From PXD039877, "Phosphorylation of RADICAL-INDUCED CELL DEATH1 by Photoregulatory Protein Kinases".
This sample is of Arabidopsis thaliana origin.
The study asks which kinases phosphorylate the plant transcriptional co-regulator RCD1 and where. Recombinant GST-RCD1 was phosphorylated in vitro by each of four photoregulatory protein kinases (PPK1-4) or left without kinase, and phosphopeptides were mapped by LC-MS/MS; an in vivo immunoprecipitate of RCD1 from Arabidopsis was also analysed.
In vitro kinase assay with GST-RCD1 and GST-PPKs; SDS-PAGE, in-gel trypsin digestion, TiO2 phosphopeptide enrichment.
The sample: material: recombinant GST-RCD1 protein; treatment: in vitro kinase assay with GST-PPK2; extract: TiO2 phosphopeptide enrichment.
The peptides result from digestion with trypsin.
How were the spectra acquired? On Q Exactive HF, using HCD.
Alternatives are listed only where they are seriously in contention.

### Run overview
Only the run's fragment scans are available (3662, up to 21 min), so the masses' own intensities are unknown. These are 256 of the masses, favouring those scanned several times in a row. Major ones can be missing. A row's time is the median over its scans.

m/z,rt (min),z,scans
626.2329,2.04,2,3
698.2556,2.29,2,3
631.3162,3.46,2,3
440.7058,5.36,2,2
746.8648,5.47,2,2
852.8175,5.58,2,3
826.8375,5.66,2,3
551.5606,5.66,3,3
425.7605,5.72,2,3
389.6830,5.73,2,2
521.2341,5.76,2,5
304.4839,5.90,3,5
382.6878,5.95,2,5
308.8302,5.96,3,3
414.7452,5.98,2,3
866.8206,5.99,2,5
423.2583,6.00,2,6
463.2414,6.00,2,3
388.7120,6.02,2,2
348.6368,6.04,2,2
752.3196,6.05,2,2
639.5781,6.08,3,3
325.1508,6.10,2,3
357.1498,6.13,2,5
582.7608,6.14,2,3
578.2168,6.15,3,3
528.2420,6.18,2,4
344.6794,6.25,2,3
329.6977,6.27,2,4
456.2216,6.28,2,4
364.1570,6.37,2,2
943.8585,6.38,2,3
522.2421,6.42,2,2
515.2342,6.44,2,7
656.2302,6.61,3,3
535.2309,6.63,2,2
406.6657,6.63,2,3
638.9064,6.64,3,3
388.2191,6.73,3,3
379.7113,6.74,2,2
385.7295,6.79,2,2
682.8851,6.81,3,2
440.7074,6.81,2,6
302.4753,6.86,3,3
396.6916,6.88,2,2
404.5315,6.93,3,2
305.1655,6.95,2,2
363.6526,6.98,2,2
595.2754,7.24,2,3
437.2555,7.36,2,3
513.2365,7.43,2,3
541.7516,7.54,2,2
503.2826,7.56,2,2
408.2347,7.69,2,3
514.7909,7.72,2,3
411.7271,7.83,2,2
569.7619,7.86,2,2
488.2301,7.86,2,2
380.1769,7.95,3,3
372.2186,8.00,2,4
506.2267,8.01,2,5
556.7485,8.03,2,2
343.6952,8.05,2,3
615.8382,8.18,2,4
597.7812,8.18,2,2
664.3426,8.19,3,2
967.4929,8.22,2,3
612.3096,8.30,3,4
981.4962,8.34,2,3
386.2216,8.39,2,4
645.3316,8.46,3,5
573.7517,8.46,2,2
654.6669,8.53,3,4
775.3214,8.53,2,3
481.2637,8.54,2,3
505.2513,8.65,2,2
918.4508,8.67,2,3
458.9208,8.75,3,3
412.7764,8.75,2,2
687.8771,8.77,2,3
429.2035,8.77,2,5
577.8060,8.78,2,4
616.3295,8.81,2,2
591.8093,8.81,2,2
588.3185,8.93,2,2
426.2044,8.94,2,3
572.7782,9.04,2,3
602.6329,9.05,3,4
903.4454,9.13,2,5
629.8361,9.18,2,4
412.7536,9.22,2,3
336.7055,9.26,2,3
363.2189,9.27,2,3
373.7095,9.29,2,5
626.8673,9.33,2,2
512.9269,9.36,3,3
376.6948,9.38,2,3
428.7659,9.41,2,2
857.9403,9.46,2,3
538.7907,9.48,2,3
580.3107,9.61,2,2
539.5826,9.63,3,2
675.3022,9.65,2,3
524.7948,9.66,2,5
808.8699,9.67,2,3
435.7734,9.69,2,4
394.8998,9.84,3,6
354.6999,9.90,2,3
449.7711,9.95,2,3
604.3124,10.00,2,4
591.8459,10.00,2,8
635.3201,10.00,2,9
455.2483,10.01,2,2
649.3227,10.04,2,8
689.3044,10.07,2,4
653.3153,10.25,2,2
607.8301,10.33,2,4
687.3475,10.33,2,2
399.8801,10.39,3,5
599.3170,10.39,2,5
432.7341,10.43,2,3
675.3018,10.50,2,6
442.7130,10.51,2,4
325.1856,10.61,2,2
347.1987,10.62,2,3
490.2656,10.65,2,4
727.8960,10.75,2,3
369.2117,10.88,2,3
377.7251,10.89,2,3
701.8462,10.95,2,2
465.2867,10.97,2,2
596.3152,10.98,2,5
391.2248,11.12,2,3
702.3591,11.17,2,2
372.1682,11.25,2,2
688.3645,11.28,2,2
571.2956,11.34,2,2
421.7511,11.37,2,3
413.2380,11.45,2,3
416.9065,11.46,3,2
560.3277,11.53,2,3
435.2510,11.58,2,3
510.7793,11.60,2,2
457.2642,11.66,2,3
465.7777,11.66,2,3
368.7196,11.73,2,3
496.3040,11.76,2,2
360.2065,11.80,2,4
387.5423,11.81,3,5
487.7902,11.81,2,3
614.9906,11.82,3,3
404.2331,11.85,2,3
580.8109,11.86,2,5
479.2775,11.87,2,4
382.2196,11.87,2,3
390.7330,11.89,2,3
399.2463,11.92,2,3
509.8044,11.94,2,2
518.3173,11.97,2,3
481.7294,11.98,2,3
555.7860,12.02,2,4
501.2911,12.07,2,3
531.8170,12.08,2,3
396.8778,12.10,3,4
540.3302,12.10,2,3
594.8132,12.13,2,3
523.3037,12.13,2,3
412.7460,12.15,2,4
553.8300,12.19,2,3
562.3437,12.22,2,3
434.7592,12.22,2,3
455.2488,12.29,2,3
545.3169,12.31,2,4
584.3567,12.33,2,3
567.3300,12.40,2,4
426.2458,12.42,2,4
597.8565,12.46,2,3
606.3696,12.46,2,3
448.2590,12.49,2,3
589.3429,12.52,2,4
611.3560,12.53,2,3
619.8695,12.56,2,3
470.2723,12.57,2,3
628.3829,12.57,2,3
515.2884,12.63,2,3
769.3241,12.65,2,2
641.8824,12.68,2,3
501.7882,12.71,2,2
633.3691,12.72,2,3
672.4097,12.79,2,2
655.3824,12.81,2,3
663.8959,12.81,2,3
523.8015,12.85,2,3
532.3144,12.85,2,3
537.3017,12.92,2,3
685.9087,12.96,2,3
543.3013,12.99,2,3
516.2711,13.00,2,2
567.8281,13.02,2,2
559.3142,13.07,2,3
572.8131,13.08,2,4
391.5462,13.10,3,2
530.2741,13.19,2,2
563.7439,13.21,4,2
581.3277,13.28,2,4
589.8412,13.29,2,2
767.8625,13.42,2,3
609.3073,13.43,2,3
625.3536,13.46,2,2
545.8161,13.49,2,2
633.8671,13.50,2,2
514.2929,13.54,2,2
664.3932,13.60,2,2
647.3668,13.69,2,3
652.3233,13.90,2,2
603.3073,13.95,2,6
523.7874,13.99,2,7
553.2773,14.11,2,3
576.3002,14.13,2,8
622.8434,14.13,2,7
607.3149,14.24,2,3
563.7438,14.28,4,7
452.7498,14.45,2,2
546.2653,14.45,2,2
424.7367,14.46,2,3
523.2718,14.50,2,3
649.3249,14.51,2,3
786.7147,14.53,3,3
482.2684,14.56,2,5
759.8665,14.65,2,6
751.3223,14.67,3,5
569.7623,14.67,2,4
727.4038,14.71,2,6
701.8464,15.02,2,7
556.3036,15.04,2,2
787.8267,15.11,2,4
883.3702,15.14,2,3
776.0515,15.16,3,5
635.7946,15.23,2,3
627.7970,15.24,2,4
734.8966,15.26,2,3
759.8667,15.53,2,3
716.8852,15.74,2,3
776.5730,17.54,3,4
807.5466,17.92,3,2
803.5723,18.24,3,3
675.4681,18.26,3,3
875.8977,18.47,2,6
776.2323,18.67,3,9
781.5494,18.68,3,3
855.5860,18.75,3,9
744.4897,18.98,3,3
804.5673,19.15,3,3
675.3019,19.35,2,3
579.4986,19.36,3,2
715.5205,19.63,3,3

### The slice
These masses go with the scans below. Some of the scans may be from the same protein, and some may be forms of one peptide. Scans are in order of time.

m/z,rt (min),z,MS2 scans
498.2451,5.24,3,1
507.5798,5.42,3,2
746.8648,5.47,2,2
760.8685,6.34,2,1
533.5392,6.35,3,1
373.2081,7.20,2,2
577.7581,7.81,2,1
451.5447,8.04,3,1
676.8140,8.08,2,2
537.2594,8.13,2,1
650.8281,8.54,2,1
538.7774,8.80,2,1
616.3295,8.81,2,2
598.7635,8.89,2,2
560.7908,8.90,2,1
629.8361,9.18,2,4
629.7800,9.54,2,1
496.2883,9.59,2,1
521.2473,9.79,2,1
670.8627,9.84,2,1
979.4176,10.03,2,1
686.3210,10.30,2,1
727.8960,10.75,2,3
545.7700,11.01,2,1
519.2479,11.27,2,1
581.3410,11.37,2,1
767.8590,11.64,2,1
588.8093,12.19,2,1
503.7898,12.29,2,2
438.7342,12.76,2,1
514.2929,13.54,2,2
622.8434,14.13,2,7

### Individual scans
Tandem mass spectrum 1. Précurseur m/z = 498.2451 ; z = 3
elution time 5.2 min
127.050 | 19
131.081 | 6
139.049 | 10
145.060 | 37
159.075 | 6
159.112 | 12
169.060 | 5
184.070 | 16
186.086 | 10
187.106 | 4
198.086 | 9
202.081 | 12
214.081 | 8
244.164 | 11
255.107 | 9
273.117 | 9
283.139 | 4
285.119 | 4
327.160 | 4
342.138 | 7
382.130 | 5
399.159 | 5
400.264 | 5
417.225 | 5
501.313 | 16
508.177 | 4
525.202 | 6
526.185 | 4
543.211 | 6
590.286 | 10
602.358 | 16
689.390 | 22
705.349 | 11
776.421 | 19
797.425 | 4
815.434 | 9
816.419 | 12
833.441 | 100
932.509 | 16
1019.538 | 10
Top hit: GSGSANSVGSSTTRPK 0.90
Peak identities:
b2-18: 127.050
internal-SA-28: 131.081
b2: 145.060
internal-SA: 159.075
internal-SV-28: 159.112
b3-18: 184.070
internal-AN: 186.086
internal-SV: 187.106
b3: 202.081
y2: 244.164
internal-SAN-18: 255.107
internal-SAN: 273.117
b5-18: 342.138
y3: 400.264
y8(2+): 417.225
y4: 501.313
b7-18: 543.211
y5: 602.358
y6: 689.390
y7: 776.421
y8-18: 815.434
y8-17: 816.419
y8: 833.441
y9: 932.509
y10: 1019.538

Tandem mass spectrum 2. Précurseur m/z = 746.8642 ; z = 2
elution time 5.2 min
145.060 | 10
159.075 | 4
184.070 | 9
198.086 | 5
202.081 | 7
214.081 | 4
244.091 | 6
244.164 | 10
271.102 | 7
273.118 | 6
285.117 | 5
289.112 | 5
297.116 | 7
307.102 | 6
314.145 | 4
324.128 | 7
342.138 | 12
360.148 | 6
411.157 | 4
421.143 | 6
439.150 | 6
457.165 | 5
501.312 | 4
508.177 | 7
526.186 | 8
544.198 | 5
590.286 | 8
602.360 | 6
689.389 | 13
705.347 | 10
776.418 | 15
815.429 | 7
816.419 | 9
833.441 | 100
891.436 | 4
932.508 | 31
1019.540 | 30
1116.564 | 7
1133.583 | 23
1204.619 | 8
The same neutral mass as scan 1, in a different charge state and at about the same time. Recurring here: that scan's y2, y4, y5, y6, y7, y8, y9 and y10.
Top hit: GSGSANSVGSSTTRPK 0.90
Peak identities:
b2: 145.060
internal-SA: 159.075
b3-18: 184.070
b3: 202.081
y2: 244.164
b4-18: 271.102
internal-SAN: 273.118
b4: 289.112
b5-18: 342.138
b5: 360.148
b6-17: 457.165
y4: 501.312
b7-17: 544.198
y5: 602.360
y6: 689.389
y7: 776.418
y8-18: 815.429
y8-17: 816.419
y8: 833.441
y9: 932.508
y10: 1019.540
y11-17: 1116.564
y11: 1133.583
y12: 1204.619

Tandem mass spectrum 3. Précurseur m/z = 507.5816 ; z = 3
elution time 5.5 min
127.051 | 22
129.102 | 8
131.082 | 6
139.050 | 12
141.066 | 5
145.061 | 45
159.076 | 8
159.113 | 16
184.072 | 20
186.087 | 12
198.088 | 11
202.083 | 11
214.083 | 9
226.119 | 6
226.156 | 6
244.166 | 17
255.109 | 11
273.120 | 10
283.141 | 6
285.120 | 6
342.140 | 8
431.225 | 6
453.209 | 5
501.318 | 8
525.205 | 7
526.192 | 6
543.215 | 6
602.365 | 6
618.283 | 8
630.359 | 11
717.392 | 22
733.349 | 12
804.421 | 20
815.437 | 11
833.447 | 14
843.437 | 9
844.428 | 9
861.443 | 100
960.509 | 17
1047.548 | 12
Top hit: GSGSANSVGSS(fo)TTRPK 0.40; GSGSANSVGSST(fo)TRPK 0.40; GSGSANSVGSSTT(fo)RPK 0.05
Peak identities, taking the likeliest candidate:
b2-18: 127.051
y1-18: 129.102
internal-SA-28: 131.082
internal-SA-18: 141.066
b2: 145.061
internal-SA: 159.076
b3-18: 184.072
internal-AN: 186.087
b3: 202.083
y2-18: 226.156
y2: 244.166
internal-SAN-18: 255.109
internal-SAN: 273.120
b5-18: 342.140
y8(2+): 431.225
y4: 501.318
b7-18: 543.215
y5: 602.365
y6: 717.392
y7: 804.421
y8-18: 843.437
y8-17: 844.428
y8: 861.443
y9: 960.509
y10: 1047.548

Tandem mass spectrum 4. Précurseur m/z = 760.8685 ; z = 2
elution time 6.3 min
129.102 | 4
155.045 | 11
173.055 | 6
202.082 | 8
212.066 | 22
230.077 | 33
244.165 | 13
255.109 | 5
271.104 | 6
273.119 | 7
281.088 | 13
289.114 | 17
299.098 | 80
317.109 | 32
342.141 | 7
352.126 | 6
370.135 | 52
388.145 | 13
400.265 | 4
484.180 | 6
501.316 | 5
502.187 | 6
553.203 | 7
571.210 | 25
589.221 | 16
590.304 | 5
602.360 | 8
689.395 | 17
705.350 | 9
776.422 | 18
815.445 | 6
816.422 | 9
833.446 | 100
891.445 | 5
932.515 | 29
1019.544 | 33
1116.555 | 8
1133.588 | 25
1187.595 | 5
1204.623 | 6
Against scan 2, this peptide measures about 28.01 Da heavier. Recurring here: that scan's y5, y6, y7, y8, y9, y10, y11 and y12.
Top hit: (fo)-GSGSANSVGSSTTRPK 0.85
Peak identities:
y1-18: 129.102
b2-18: 155.045
b2: 173.055
a3: 202.082
b3-18: 212.066
b3: 230.077
y2: 244.165
internal-SAN-18: 255.109
internal-SAN: 273.119
a4: 289.114
b4-18: 299.098
b4: 317.109
b5-18: 370.135
b5: 388.145
y3: 400.265
b6-18: 484.180
y4: 501.316
b6: 502.187
b7-18: 571.210
b7: 589.221
y5: 602.360
y6: 689.395
y7: 776.422
y8-17: 816.422
y8: 833.446
y9: 932.515
y10: 1019.544
y11-17: 1116.555
y11: 1133.588
y12-17: 1187.595
y12: 1204.623

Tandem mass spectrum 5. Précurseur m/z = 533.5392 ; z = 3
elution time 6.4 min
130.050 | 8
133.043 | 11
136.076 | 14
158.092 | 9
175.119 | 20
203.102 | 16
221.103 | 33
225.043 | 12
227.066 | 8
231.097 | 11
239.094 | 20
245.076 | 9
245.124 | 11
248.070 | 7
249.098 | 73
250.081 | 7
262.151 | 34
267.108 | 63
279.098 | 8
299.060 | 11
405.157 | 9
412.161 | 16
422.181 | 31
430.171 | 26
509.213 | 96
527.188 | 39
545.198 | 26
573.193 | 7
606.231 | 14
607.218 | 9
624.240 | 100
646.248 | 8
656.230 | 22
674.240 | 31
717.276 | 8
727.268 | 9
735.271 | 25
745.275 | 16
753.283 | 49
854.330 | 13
Top hit: EHYDEATEDSC(cam)SR 0.99
Peak identities:
C(cam) immonium: 133.043
Y immonium: 136.076
y1-17: 158.092
y1: 175.119
internal-TE-28: 203.102
internal-DE-18: 227.066
internal-TE: 231.097
internal-DE: 245.076
y2-17: 245.124
internal-SC(cam): 248.070
b2-18: 249.098
y2: 262.151
b2: 267.108
internal-YD: 279.098
y3-17: 405.157
b3-18: 412.161
y3: 422.181
b3: 430.171
y4: 509.213
b4-18: 527.188
b4: 545.198
y5-18: 606.231
y5-17: 607.218
y5: 624.240
a5: 646.248
b5-18: 656.230
b5: 674.240
b6-18: 727.268
b6: 745.275
y6: 753.283
y7: 854.330

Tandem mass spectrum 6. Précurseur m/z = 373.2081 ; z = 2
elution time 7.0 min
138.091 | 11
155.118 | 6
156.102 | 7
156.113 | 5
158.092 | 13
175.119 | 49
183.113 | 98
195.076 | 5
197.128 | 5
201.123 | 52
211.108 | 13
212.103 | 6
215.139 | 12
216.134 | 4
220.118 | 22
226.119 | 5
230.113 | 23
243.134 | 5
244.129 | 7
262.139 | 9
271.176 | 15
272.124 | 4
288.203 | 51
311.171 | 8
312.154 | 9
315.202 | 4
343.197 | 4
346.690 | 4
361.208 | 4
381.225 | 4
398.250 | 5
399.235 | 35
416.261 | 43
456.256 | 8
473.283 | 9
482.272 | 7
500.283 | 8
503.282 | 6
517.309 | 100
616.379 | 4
Top hit: LEAAVSK(fo) 0.20; LEAAVS(fo)K 0.10
Peak identities, taking the likeliest candidate:
a2: 215.139
b2: 243.134
y2-18: 244.129
y2: 262.139
y3-18: 343.197
y3: 361.208
y5: 503.282

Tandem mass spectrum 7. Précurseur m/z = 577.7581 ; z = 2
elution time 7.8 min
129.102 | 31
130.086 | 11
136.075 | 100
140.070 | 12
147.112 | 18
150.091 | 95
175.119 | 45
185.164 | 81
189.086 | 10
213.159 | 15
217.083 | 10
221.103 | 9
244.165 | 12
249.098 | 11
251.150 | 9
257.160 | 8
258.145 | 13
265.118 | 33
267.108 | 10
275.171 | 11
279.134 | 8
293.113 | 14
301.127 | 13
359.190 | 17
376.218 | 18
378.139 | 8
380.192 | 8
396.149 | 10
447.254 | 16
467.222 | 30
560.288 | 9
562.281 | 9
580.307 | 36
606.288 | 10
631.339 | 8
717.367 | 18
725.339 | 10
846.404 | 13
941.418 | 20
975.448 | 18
Top hit: unassigned

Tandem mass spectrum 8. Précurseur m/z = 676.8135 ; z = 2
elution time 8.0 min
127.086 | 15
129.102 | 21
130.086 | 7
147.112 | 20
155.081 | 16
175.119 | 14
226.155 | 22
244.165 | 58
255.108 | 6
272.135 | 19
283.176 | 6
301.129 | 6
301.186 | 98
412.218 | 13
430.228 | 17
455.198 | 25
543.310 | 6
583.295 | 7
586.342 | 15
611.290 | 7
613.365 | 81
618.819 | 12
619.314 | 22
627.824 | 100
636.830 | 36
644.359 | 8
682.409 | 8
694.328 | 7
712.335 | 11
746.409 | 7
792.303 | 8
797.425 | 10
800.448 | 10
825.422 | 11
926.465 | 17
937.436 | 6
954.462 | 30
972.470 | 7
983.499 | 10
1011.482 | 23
Top hit: RDNS(ph)GVTLEGPK 0.95
Peak identities:
internal-GP-28: 127.086
y1-18: 129.102
y1-17: 130.086
y1: 147.112
internal-GP: 155.081
y2-18: 226.155
y2: 244.165
b2-17: 255.108
b2: 272.135
y3-18: 283.176
y3: 301.186
y4-18: 412.218
y4: 430.228
b4-98: 455.198
y5: 543.310
b6-98: 611.290
p-98(2+): 627.824
y6: 644.359
b7-98: 712.335
b7-18: 792.303
y8: 800.448
b8-98: 825.422
b9-98: 954.462
b10-98: 1011.482

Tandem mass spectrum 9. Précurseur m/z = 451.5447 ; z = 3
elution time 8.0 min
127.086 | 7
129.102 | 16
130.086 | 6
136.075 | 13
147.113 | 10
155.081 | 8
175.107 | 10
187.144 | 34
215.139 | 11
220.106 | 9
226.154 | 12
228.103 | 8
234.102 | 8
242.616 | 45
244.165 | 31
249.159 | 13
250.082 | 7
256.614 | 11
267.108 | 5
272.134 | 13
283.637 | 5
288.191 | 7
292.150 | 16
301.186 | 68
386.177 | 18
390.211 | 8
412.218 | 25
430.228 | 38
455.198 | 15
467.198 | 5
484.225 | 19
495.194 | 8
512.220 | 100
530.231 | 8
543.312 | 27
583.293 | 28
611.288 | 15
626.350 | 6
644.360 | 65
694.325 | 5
Same neutral mass as scan 8, in a different charge state and at about the same time. Recurring here: that scan's b2, y1, y2, y3, y4, y5 and y6.
Top hit: RDNS(ph)GVTLEGPK 0.99
Peak identities:
internal-GP-28: 127.086
y1-18: 129.102
y1-17: 130.086
y1: 147.113
internal-GP: 155.081
internal-TL-28: 187.144
internal-TL: 215.139
y2-18: 226.154
b4-98(2+): 228.103
y2: 244.165
b5-98(2+): 256.614
b2: 272.134
y3: 301.186
b3: 386.177
y4-18: 412.218
y4: 430.228
b4-98: 455.198
y9(2+): 484.225
b5-98: 512.220
y5: 543.312
b6-98: 611.288
y6-18: 626.350
y6: 644.360

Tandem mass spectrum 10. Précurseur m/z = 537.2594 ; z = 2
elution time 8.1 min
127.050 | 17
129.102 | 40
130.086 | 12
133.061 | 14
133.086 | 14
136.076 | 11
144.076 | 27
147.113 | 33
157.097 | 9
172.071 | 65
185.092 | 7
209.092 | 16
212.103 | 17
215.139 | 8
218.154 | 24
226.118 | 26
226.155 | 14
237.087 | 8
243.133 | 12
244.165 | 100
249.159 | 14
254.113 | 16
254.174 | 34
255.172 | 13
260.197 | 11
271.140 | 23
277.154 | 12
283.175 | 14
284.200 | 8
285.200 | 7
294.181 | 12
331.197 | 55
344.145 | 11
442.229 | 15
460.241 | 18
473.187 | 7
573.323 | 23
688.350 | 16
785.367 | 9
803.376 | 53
Top hit: NGVDDIESPK 0.99
Peak identities:
y1-18: 129.102
y1-17: 130.086
a2: 144.076
y1: 147.113
internal-GV: 157.097
b2: 172.071
internal-SP: 185.092
internal-IE-28: 215.139
y2-18: 226.155
internal-IE: 243.133
y2: 244.165
b3-17: 254.113
b3: 271.140
y3: 331.197
internal-DDI: 344.145
y4-18: 442.229
y4: 460.241
internal-DDIE: 473.187
y5: 573.323
y6: 688.350
y7-18: 785.367
y7: 803.376

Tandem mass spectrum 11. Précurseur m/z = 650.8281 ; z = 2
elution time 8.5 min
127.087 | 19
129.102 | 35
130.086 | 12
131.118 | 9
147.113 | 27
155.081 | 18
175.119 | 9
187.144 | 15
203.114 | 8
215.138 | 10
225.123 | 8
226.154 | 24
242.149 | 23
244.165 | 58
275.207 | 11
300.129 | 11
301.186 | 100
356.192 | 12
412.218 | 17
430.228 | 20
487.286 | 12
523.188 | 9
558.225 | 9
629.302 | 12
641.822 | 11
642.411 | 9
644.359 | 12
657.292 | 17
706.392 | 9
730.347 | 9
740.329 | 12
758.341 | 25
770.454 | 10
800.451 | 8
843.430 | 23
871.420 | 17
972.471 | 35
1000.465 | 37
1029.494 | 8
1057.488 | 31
Against scan 9, the neutral mass is about 51.97 Da lighter. Recurring here: that scan's y1, y2, y3, y4 and y6.
Top hit: (fo)-RDNSGVTLEGPK 0.80
Peak identities:
internal-GP-28: 127.087
y1-18: 129.102
y1-17: 130.086
y1: 147.113
internal-GP: 155.081
internal-TL-28: 187.144
internal-TL: 215.138
y2-18: 226.154
y2: 244.165
b2: 300.129
y3: 301.186
y4-18: 412.218
y4: 430.228
b5: 558.225
a6: 629.302
p-18(2+): 641.822
y6: 644.359
b6: 657.292
a7: 730.347
b7-18: 740.329
b7: 758.341
y8: 800.451
a8: 843.430
b8: 871.420
a9: 972.471
b9: 1000.465
a10: 1029.494
b10: 1057.488

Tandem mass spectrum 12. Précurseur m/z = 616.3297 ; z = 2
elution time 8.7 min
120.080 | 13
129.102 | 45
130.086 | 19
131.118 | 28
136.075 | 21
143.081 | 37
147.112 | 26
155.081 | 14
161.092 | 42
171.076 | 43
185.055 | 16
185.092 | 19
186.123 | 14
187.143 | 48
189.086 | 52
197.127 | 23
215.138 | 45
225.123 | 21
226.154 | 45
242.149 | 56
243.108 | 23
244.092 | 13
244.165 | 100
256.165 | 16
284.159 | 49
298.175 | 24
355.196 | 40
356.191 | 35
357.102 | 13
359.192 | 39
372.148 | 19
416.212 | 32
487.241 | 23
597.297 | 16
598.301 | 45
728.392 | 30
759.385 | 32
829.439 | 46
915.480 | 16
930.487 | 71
Top hit: STITTLQN(deam)QPK 0.70; STITTLQNQ(deam)PK 0.20; STITTLQ(deam)NQPK 0.10
Peak identities, taking the likeliest candidate:
y1-18: 129.102
y1-17: 130.086
y1: 147.112
a2: 161.092
b2-18: 171.076
internal-TI-28: 187.143
b2: 189.086
internal-TI-18: 197.127
internal-TI: 215.138
y2-18: 226.154
internal-LQ: 242.149
internal-QN(deam): 244.092
y2: 244.165
b3-18: 284.159
y3-17: 355.196
internal-QN(deam)Q: 372.148
y6: 728.392
y7: 829.439
y8: 930.487

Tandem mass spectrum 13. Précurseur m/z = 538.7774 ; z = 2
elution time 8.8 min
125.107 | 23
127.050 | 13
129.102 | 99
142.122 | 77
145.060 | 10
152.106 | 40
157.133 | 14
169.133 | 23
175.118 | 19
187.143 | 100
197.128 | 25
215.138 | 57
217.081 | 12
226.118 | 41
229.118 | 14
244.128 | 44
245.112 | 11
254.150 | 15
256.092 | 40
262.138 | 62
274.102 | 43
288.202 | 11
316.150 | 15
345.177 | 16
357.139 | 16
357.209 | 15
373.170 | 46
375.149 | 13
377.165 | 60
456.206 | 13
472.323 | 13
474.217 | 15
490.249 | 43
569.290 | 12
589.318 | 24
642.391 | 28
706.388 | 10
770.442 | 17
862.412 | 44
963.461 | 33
Top hit: LTGSEVLDKD 0.99
Peak identities:
internal-GS-18: 127.050
internal-GS: 145.060
a2: 187.143
b2-18: 197.128
b2: 215.138
internal-SE: 217.081
internal-EV: 229.118
y2-18: 244.128
y2-17: 245.112
b3-18: 254.150
internal-GSE-18: 256.092
y2: 262.138
internal-GSE: 274.102
internal-SEV: 316.150
internal-LDK: 357.209
internal-GSEV: 373.170
internal-TGSE: 375.149
y3: 377.165
y4: 490.249
b6-18: 569.290
y5: 589.318
y8: 862.412
y9: 963.461

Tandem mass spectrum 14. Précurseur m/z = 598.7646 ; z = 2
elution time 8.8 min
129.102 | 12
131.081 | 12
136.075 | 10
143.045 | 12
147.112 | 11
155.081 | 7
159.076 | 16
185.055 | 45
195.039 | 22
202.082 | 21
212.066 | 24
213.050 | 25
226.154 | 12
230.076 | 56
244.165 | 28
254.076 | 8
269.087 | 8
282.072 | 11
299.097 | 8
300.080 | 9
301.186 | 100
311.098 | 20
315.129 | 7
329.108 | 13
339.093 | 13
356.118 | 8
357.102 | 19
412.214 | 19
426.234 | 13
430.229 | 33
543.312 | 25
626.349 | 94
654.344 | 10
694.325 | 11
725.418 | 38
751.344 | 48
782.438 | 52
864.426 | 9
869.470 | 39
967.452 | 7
Compared with scan 9, this peptide measures about 156.10 Da lighter. Shared peaks include scan 9's y1, y2, y3, y4 and y5. Shifted by that mass: scan 9's b3 to 230.076 (b2 here).
Top hit: DNSGVT(ph)LEGPK 0.99
Peak identities:
y1-18: 129.102
y1: 147.112
internal-GP: 155.081
a2: 202.082
b2-18: 212.066
b2-17: 213.050
y2-18: 226.154
b2: 230.076
y2: 244.165
b3-18: 299.097
b3-17: 300.080
y3: 301.186
b4-18: 356.118
b4-17: 357.102
y4-18: 412.214
y4: 430.229
y5: 543.312
y6-98: 626.349
y7-98: 725.418
y8-98: 782.438
y9-98: 869.470
y9: 967.452

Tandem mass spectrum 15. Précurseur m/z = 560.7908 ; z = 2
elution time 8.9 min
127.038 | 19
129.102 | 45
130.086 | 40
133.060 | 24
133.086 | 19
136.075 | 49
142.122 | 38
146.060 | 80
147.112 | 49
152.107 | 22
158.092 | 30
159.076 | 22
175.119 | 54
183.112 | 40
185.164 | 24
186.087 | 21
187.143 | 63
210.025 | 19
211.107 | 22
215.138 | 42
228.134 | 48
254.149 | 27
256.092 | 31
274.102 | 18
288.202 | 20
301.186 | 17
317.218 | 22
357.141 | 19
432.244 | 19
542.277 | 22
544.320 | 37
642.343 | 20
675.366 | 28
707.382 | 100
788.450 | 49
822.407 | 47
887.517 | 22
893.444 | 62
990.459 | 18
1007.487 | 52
Top hit: INADYQQLR 0.99
Peak identities:
Y immonium: 136.075
y1-17: 158.092
y1: 175.119
b2-17: 211.107
b2: 228.134
y2: 288.202
y4: 544.320
y5: 707.382
y6: 822.407
y7: 893.444
y8-17: 990.459
y8: 1007.487

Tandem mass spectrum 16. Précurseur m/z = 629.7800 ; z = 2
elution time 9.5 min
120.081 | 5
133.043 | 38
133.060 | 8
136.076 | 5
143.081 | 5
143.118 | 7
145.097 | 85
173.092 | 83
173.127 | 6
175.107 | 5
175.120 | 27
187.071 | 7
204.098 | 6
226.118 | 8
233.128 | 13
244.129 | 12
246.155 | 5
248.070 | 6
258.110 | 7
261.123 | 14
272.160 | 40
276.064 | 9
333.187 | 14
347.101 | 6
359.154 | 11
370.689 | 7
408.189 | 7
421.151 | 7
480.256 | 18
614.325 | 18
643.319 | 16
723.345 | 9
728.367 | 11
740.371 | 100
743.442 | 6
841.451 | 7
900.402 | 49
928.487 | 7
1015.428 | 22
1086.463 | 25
Top hit: TAADC(cam)PYFSAR 0.99
Peak identities:
F immonium: 120.081
C(cam) immonium: 133.043
Y immonium: 136.076
internal-AA: 143.081
a2: 145.097
b2: 173.092
y1: 175.120
internal-AD: 187.071
b3-18: 226.118
internal-PY-28: 233.128
b3: 244.129
y2: 246.155
internal-DC(cam)-28: 248.070
internal-AAD: 258.110
internal-PY: 261.123
internal-DC(cam): 276.064
y3: 333.187
internal-ADC(cam): 347.101
b4: 359.154
y6(2+): 370.689
internal-PYF: 408.189
internal-C(cam)PY: 421.151
y4: 480.256
y5: 643.319
y6-17: 723.345
y6: 740.371
y7: 900.402
y8: 1015.428
y9: 1086.463

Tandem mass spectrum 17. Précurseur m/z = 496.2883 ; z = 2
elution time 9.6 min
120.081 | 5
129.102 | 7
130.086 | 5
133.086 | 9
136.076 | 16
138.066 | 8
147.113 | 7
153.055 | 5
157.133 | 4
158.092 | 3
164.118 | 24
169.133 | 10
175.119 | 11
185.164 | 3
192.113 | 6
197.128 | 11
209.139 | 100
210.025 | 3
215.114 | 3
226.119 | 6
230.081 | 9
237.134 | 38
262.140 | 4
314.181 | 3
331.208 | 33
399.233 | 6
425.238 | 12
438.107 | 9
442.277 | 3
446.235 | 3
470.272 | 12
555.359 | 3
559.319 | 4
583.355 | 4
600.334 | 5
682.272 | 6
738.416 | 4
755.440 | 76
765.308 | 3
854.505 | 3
Top hit: HVPVLDVGR 0.99
Peak identities:
y1-17: 158.092
internal-VP-28: 169.133
y1: 175.119
internal-VP: 197.128
a2: 209.139
y2-17: 215.114
b2: 237.134
y3-17: 314.181
y3: 331.208
internal-PVLD: 425.238
y4: 446.235
y5: 559.319
y7-17: 738.416
y7: 755.440
y8: 854.505

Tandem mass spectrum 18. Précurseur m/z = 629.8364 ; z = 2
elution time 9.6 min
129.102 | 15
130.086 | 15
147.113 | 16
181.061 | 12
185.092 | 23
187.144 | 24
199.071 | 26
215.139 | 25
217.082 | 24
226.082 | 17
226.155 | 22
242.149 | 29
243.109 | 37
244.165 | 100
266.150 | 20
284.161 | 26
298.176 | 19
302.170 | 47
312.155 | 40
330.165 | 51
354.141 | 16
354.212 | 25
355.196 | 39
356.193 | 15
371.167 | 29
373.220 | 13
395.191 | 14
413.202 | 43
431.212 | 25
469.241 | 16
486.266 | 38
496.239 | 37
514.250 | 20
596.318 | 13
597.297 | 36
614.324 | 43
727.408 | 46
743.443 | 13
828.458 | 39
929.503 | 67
Top hit: (fo)-STITTLQNQPK 0.90
Peak identities:
y1-18: 129.102
y1-17: 130.086
y1: 147.113
internal-TI-28: 187.144
b2-18: 199.071
internal-TI: 215.139
b2: 217.082
y2-18: 226.155
internal-LQ: 242.149
internal-QN: 243.109
y2: 244.165
a3: 302.170
b3-18: 312.155
b3: 330.165
y3-18: 354.212
y3-17: 355.196
internal-LQN: 356.193
internal-QNQ: 371.167
b4-18: 413.202
b4: 431.212
y4-17: 469.241
y4: 486.266
b5-18: 514.250
y5-17: 597.297
y5: 614.324
y6: 727.408
y7: 828.458
y8: 929.503

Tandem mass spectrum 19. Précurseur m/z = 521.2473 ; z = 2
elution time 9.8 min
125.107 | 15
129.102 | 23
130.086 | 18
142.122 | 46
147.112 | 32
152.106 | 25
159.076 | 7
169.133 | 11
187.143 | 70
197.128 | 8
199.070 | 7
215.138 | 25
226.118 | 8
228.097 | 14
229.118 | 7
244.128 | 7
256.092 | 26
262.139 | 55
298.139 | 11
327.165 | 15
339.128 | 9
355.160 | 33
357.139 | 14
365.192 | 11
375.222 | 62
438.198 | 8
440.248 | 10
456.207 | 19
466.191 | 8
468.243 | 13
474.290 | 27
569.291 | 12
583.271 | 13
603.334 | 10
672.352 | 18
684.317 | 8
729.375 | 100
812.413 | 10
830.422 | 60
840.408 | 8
Top hit: LTGS(ph)EVLDK 0.99
Peak identities:
y1-18: 129.102
y1-17: 130.086
y1: 147.112
internal-TG: 159.076
a2: 187.143
b2-18: 197.128
b2: 215.138
internal-EV: 229.118
y2-18: 244.128
y2: 262.139
y7-98(2+): 365.192
y3: 375.222
y4: 474.290
b6-98: 569.291
y5: 603.334
y6-98: 672.352
y7-98: 729.375
y8-98: 830.422

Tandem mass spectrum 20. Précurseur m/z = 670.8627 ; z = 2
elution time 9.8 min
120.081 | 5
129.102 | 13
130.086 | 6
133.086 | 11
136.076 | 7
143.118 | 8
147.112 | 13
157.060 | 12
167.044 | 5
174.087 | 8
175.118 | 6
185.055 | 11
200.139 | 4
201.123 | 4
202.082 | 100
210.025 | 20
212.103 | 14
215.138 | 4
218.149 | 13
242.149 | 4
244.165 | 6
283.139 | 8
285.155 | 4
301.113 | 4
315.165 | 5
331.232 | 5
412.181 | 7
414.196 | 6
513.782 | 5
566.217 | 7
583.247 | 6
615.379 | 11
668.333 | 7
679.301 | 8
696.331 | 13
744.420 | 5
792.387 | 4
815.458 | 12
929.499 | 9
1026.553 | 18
Top hit: SNLPNAEGNLIAK 0.99
Peak identities:
y1-18: 129.102
y1-17: 130.086
y1: 147.112
a2: 174.087
b2-17: 185.055
y2-18: 200.139
y2-17: 201.123
b2: 202.082
internal-PN: 212.103
y2: 218.149
internal-PNA: 283.139
internal-GNL: 285.155
internal-EGN: 301.113
b3: 315.165
y3: 331.232
internal-PNAE: 412.181
internal-EGNL: 414.196
y10(2+): 513.782
internal-PNAEGN: 583.247
y6: 615.379
y7: 744.420
y8: 815.458
y9: 929.499
y10: 1026.553

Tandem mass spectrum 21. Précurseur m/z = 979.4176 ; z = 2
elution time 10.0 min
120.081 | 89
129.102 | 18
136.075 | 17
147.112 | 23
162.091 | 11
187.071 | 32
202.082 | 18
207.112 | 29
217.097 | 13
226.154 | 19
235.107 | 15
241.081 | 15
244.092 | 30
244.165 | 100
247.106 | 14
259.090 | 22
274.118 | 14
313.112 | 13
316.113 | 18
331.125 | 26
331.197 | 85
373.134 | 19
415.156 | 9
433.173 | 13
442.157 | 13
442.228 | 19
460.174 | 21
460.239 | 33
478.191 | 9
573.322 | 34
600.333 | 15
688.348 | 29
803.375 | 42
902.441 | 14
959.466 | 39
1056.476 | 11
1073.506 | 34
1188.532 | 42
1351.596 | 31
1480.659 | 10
Relative to scan 10, the neutral mass is about 884.32 Da heavier. Shared peaks include that scan's y1, y2, y3, y4, y5, y6 and y7.
Top hit: FSGGEEYDNGVDDIESPK 0.99
Peak identities:
F immonium: 120.081
y1-18: 129.102
Y immonium: 136.075
y1: 147.112
internal-GE: 187.071
internal-SGG: 202.082
a2: 207.112
b2-18: 217.097
y2-18: 226.154
b2: 235.107
internal-EE-18: 241.081
internal-GGE: 244.092
y2: 244.165
internal-EE: 259.090
b3-18: 274.118
internal-GEE: 316.113
internal-SGGE: 331.125
y3: 331.197
internal-GGEE: 373.134
y4-18: 442.228
y4: 460.239
b5: 478.191
y5: 573.322
y6: 688.348
y7: 803.375
y8: 902.441
y9: 959.466
y10-17: 1056.476
y10: 1073.506
y11: 1188.532
y12: 1351.596

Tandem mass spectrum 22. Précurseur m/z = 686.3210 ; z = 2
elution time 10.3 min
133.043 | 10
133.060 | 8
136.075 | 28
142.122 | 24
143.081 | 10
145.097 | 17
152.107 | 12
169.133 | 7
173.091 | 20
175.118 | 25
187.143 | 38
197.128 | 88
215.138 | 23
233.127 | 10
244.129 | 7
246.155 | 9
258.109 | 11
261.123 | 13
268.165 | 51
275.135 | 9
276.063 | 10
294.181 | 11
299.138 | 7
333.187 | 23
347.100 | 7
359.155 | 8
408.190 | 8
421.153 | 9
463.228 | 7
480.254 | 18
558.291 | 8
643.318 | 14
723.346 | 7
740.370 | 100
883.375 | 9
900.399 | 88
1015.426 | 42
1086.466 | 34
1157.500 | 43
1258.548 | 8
Relative to scan 16, the neutral mass is about 113.08 Da heavier. Shared peaks include that scan's y2, y3, y4, y5, y6, y7, y8 and y9.
Top hit: LTAADC(cam)PYFSAR 0.99
Peak identities:
C(cam) immonium: 133.043
Y immonium: 136.075
internal-AA: 143.081
internal-TA-28: 145.097
internal-TA: 173.091
y1: 175.118
a2: 187.143
b2-18: 197.128
b2: 215.138
internal-PY-28: 233.127
internal-TAA: 244.129
y2: 246.155
internal-AAD: 258.109
internal-PY: 261.123
b3-18: 268.165
internal-DC(cam): 276.063
y3: 333.187
internal-ADC(cam): 347.100
internal-TAAD: 359.155
internal-PYF: 408.190
internal-C(cam)PY: 421.153
y4-17: 463.228
y4: 480.254
y5: 643.318
y6-17: 723.346
y6: 740.370
y7-17: 883.375
y7: 900.399
y8: 1015.426
y9: 1086.466
y10: 1157.500
y11: 1258.548

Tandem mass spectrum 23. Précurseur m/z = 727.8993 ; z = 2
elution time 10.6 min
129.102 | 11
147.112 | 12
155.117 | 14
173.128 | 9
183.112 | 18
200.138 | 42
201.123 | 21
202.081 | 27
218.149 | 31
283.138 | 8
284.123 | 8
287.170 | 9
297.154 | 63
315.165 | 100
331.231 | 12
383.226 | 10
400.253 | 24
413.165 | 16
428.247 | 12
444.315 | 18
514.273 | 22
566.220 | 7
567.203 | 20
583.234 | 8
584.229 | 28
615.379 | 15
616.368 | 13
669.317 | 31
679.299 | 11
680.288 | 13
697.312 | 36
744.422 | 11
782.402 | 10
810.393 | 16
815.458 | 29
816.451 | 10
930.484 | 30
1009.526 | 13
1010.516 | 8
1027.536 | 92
Compared with scan 20, this peptide measures about 114.07 Da heavier. Shared peaks include that scan's y1, y2, y3, y6, y7 and y8.
Top hit: LSNLPN(deam)AEGNLIAK 0.98
Peak identities:
y1-18: 129.102
y1: 147.112
a2: 173.128
b2-18: 183.112
y2-18: 200.138
b2: 201.123
internal-SN: 202.081
y2: 218.149
internal-PN(deam)A: 284.123
a3: 287.170
b3-18: 297.154
b3: 315.165
y3: 331.231
a4: 400.253
internal-PN(deam)AE: 413.165
b4: 428.247
y4: 444.315
y10(2+): 514.273
internal-PN(deam)AEGN: 584.229
y6: 615.379
y7: 744.422
y8: 815.458
y9: 930.484
y10-18: 1009.526
y10-17: 1010.516
y10: 1027.536

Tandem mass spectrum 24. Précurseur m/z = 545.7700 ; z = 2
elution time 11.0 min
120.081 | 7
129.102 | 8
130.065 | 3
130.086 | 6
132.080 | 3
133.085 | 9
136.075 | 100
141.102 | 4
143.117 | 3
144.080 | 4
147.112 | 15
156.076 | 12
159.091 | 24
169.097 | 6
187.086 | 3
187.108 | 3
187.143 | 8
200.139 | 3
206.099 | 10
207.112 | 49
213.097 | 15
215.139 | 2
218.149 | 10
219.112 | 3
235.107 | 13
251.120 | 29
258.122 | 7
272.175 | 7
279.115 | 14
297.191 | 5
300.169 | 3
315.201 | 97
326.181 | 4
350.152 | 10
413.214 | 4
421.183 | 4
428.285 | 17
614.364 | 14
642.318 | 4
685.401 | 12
Top hit: MFAVGTASLGH 0.90
Peak identities:
F immonium: 120.081
y1: 156.076
y2: 213.097
a2: 251.120
b2: 279.115
y3: 326.181
b3: 350.152
y4: 413.214
y7: 642.318

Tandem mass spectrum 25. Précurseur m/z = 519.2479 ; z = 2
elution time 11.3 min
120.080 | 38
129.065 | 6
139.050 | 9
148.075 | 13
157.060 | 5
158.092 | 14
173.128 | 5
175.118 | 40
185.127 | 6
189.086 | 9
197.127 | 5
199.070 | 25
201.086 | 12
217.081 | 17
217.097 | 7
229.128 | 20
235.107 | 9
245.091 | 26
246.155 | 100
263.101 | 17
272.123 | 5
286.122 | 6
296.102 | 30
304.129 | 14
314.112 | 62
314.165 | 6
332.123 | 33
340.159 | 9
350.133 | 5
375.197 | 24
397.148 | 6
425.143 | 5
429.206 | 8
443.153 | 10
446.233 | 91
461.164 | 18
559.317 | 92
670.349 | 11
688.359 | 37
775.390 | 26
Top hit: (fo)-FSSEIAEAR 0.85
Peak identities:
F immonium: 120.080
a1: 148.075
y1-17: 158.092
y1: 175.118
internal-IA: 185.127
internal-SE-28: 189.086
internal-SE-18: 199.070
internal-AE: 201.086
internal-SE: 217.081
y2-17: 229.128
a2: 235.107
b2-18: 245.091
y2: 246.155
b2: 263.101
internal-AEA: 272.123
b3-18: 332.123
b3: 350.133
y3: 375.197
y4-17: 429.206
y4: 446.233
b4-18: 461.164
y5: 559.317
y6-18: 670.349
y6: 688.359
y7: 775.390

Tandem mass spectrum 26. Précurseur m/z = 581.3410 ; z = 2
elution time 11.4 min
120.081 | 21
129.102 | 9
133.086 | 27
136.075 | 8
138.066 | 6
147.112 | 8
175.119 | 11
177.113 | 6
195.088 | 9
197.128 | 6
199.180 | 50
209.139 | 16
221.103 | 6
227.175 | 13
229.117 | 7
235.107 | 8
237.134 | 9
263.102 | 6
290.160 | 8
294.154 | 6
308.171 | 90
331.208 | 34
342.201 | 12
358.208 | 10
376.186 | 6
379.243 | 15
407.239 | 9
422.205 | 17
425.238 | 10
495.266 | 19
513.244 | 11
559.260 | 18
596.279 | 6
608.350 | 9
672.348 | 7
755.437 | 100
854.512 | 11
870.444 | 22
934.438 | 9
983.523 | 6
Relative to scan 17, the neutral mass is about 170.11 Da heavier. The peaks in common include scan 17's y1, y3, y7 and y8. Moved by the same mass: scan 17's b2 to 407.239 (b4 here).
Top hit: LGHVPVLDVGR 0.75
Peak identities:
y1: 175.119
b3-18: 290.160
internal-GHV: 294.154
b3: 308.171
y3: 331.208
a4: 379.243
b4: 407.239
internal-PVLD: 425.238
y7: 755.437
y8: 854.512

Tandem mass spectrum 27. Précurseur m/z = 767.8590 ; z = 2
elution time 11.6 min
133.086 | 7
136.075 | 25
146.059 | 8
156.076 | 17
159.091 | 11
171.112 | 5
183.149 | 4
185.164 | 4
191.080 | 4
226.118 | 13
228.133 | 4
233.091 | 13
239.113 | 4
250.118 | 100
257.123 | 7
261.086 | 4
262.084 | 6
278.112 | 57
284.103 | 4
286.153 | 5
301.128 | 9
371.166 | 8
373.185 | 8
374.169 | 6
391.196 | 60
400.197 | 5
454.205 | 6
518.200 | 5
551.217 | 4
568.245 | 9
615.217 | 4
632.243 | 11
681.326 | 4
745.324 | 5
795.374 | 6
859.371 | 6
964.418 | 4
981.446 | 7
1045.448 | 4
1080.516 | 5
Top hit: NYIVWNINM(ox)NTH 0.99
Peak identities:
Y immonium: 136.075
y1: 156.076
W immonium: 159.091
internal-NI: 228.133
y2-18: 239.113
a2: 250.118
y2: 257.123
b2-17: 261.086
internal-NM(ox): 262.084
b2: 278.112
internal-VW: 286.153
internal-WN: 301.128
y3: 371.166
b3-18: 373.185
b3-17: 374.169
b3: 391.196
internal-VWN: 400.197
y4-64: 454.205
y4: 518.200
y5-64: 568.245
y5-17: 615.217
y5: 632.243
y6-64: 681.326
y6: 745.324
y7-64: 795.374
y7: 859.371
y8-64: 981.446
y8: 1045.448
y9-64: 1080.516

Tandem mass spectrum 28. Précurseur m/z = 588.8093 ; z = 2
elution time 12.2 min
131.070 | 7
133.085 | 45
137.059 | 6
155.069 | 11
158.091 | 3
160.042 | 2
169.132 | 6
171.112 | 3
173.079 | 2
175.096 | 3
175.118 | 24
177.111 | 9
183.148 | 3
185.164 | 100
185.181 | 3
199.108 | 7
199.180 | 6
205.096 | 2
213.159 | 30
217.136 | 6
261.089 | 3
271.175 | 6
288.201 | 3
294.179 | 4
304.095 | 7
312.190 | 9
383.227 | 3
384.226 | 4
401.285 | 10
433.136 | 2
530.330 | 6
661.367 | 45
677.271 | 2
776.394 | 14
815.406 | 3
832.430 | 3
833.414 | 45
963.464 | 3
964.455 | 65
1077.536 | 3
Top hit: VIMGN(deam)MELLR 0.99
Peak identities:
y1-17: 158.091
y1: 175.118
a2: 185.164
b2: 213.159
internal-ME: 261.089
y2-17: 271.175
y2: 288.201
internal-MGN(deam): 304.095
y3: 401.285
internal-GN(deam)ME: 433.136
y4: 530.330
y5: 661.367
y6: 776.394
y7-18: 815.406
y7: 833.414
y8: 964.455
y9: 1077.536

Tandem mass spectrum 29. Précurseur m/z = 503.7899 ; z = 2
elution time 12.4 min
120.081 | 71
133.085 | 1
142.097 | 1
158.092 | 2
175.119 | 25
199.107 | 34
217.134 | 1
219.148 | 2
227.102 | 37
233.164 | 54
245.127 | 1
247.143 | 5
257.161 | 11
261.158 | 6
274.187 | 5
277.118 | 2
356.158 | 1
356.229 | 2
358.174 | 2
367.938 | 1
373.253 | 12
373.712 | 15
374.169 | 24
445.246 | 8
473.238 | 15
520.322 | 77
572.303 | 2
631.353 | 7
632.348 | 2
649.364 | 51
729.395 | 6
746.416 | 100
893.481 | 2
Top hit: IFPEFVVR 0.99
Peak identities:
F immonium: 120.081
y1-17: 158.092
y1: 175.119
internal-PE-28: 199.107
internal-FP-28: 217.134
internal-FV-28: 219.148
internal-PE: 227.102
a2: 233.164
internal-FP: 245.127
internal-FV: 247.143
y2-17: 257.161
b2: 261.158
y2: 274.187
internal-EF: 277.118
internal-FPE-18: 356.158
y3-17: 356.229
y3: 373.253
y6(2+): 373.712
internal-FPE: 374.169
internal-PEFV: 473.238
y4: 520.322
internal-PEFVV: 572.303
y5-18: 631.353
y5: 649.364
y6-17: 729.395
y6: 746.416
y7: 893.481

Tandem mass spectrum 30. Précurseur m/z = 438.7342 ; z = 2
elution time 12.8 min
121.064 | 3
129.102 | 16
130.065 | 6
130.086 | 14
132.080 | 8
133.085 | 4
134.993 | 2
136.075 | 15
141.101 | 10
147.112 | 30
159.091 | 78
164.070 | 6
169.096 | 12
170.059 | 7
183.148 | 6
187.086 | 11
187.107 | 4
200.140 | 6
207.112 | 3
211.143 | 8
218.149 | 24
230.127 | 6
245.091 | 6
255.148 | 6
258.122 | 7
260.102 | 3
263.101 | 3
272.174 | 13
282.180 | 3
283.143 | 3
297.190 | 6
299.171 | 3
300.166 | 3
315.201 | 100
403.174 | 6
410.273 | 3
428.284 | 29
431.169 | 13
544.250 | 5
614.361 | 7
Top hit: (fo)-YAWLPAK 0.85
Peak identities:
y1-18: 129.102
y1-17: 130.086
Y immonium: 136.075
internal-PA-28: 141.101
y1: 147.112
W immonium: 159.091
a1: 164.070
internal-PA: 169.096
internal-LP-28: 183.148
y2-18: 200.140
internal-LP: 211.143
y2: 218.149
internal-AW-28: 230.127
b2-18: 245.091
internal-AW: 258.122
b2: 263.101
internal-WL-28: 272.174
internal-LPA: 282.180
y3-18: 297.190
y5-17(2+): 299.171
internal-WL: 300.166
y3: 315.201
y4-18: 410.273
y4: 428.284
b3-18: 431.169
b4-18: 544.250
y5: 614.361

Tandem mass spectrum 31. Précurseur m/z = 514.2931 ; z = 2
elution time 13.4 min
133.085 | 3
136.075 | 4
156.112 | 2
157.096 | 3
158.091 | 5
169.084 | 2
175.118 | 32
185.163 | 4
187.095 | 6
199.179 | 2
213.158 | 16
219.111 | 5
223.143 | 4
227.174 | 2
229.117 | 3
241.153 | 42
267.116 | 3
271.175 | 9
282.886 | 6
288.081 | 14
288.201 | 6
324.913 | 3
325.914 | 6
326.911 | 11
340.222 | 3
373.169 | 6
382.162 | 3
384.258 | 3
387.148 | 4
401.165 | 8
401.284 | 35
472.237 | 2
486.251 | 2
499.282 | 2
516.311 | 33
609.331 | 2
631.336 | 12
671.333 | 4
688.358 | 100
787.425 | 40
Top hit: (fo)-VIVGDDLLR 0.85
Peak identities:
internal-VG: 157.096
y1-17: 158.091
y1: 175.118
internal-LL-28: 199.179
a2: 213.158
b2-18: 223.143
internal-LL: 227.174
internal-DL: 229.117
b2: 241.153
y2-17: 271.175
internal-GDD: 288.081
y2: 288.201
b3: 340.222
y3-17: 384.258
internal-VGDD: 387.148
internal-GDDL: 401.165
y3: 401.284
y4-17: 499.282
y4: 516.311
y5: 631.336
y6-17: 671.333
y6: 688.358
y7: 787.425

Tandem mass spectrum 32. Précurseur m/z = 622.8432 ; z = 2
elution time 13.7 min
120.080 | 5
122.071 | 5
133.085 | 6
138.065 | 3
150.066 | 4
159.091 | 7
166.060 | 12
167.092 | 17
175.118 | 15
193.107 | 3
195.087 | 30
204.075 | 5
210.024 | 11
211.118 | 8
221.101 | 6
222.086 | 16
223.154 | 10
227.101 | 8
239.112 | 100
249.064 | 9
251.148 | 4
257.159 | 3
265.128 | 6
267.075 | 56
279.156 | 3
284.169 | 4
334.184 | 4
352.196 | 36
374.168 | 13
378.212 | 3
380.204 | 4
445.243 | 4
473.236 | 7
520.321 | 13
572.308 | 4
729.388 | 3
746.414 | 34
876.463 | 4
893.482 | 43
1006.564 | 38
Compared with scan 29, this peptide measures about 238.11 Da heavier. Recurring here: scan 29's y1, y4, y6 and y7.
Top hit: THIFPEFVVR 0.99
Peak identities:
F immonium: 120.080
y1: 175.118
a2: 211.118
b2-18: 221.101
internal-HI-28: 223.154
internal-PE: 227.101
b2: 239.112
internal-HI: 251.148
y2-17: 257.159
b3-18: 334.184
b3: 352.196
internal-FPE: 374.168
internal-PEFV: 473.236
y4: 520.321
internal-PEFVV: 572.308
y6-17: 729.388
y6: 746.414
y7-17: 876.463
y7: 893.482
y8: 1006.564

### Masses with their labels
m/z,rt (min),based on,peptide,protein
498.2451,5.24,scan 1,GSGSANSVGSSTTRPK,RCD1
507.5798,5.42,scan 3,GSGSANSVGSS(fo)TTRPK (site uncertain),RCD1
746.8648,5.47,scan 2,GSGSANSVGSSTTRPK,RCD1
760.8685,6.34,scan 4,(fo)-GSGSANSVGSSTTRPK,RCD1
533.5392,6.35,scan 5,EHYDEATEDSC(cam)SR,RCD1
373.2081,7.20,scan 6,LEAAVSK(fo) (only a guess),"RCD1, if the peptide is right"
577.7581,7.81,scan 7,unknown,-
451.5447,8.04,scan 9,RDNS(ph)GVTLEGPK,RCD1
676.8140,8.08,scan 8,RDNS(ph)GVTLEGPK,RCD1
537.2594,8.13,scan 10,NGVDDIESPK,RCD1
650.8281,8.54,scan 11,(fo)-RDNSGVTLEGPK (uncertain),"RCD1, if the peptide is right"
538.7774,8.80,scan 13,LTGSEVLDKD,RCD1
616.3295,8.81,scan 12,STITTLQN(deam)QPK (site uncertain),RCD1
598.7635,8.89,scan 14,DNSGVT(ph)LEGPK,RCD1
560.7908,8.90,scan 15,INADYQQLR,RCD1
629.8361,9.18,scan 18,(fo)-STITTLQNQPK,RCD1
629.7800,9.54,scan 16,TAADC(cam)PYFSAR,RCD1
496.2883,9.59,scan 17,HVPVLDVGR,RCD1
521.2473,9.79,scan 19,LTGS(ph)EVLDK,RCD1
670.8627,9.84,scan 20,SNLPNAEGNLIAK,RCD1
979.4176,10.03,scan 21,FSGGEEYDNGVDDIESPK,RCD1
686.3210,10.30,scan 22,LTAADC(cam)PYFSAR,RCD1
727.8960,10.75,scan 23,LSNLPN(deam)AEGNLIAK,RCD1
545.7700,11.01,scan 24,MFAVGTASLGH,RCD1
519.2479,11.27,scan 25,(fo)-FSSEIAEAR,RCD1
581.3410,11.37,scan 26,LGHVPVLDVGR (uncertain),"RCD1, if the peptide is right"
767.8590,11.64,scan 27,NYIVWNINM(ox)NTH,RCD1
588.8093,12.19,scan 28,VIMGN(deam)MELLR,RCD1
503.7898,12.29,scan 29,IFPEFVVR,RCD1
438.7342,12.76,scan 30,(fo)-YAWLPAK,RCD1
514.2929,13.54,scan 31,(fo)-VIVGDDLLR,RCD1
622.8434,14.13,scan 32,THIFPEFVVR,RCD1

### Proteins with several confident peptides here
- Scans 1, 2, 3, 4, 5, 8, 9, 10, 12, 13, 14, 15, 16, 17, 18, 19, 20, 21, 22, 23, 24, 25, 27, 28, 29, 30, 31 and 32: 23 peptides of Inactive poly [ADP-ribose] polymerase RCD1 (RCD1, Q8RY59). These scans cover residues 233-245, 267-276, 281-308, 330-336, 366-377, 394-403, 410-447, 450-475, 489-504, 529-537 and 552-571 of its 589 residues. Scans 6, 11 and 26 may belong here too.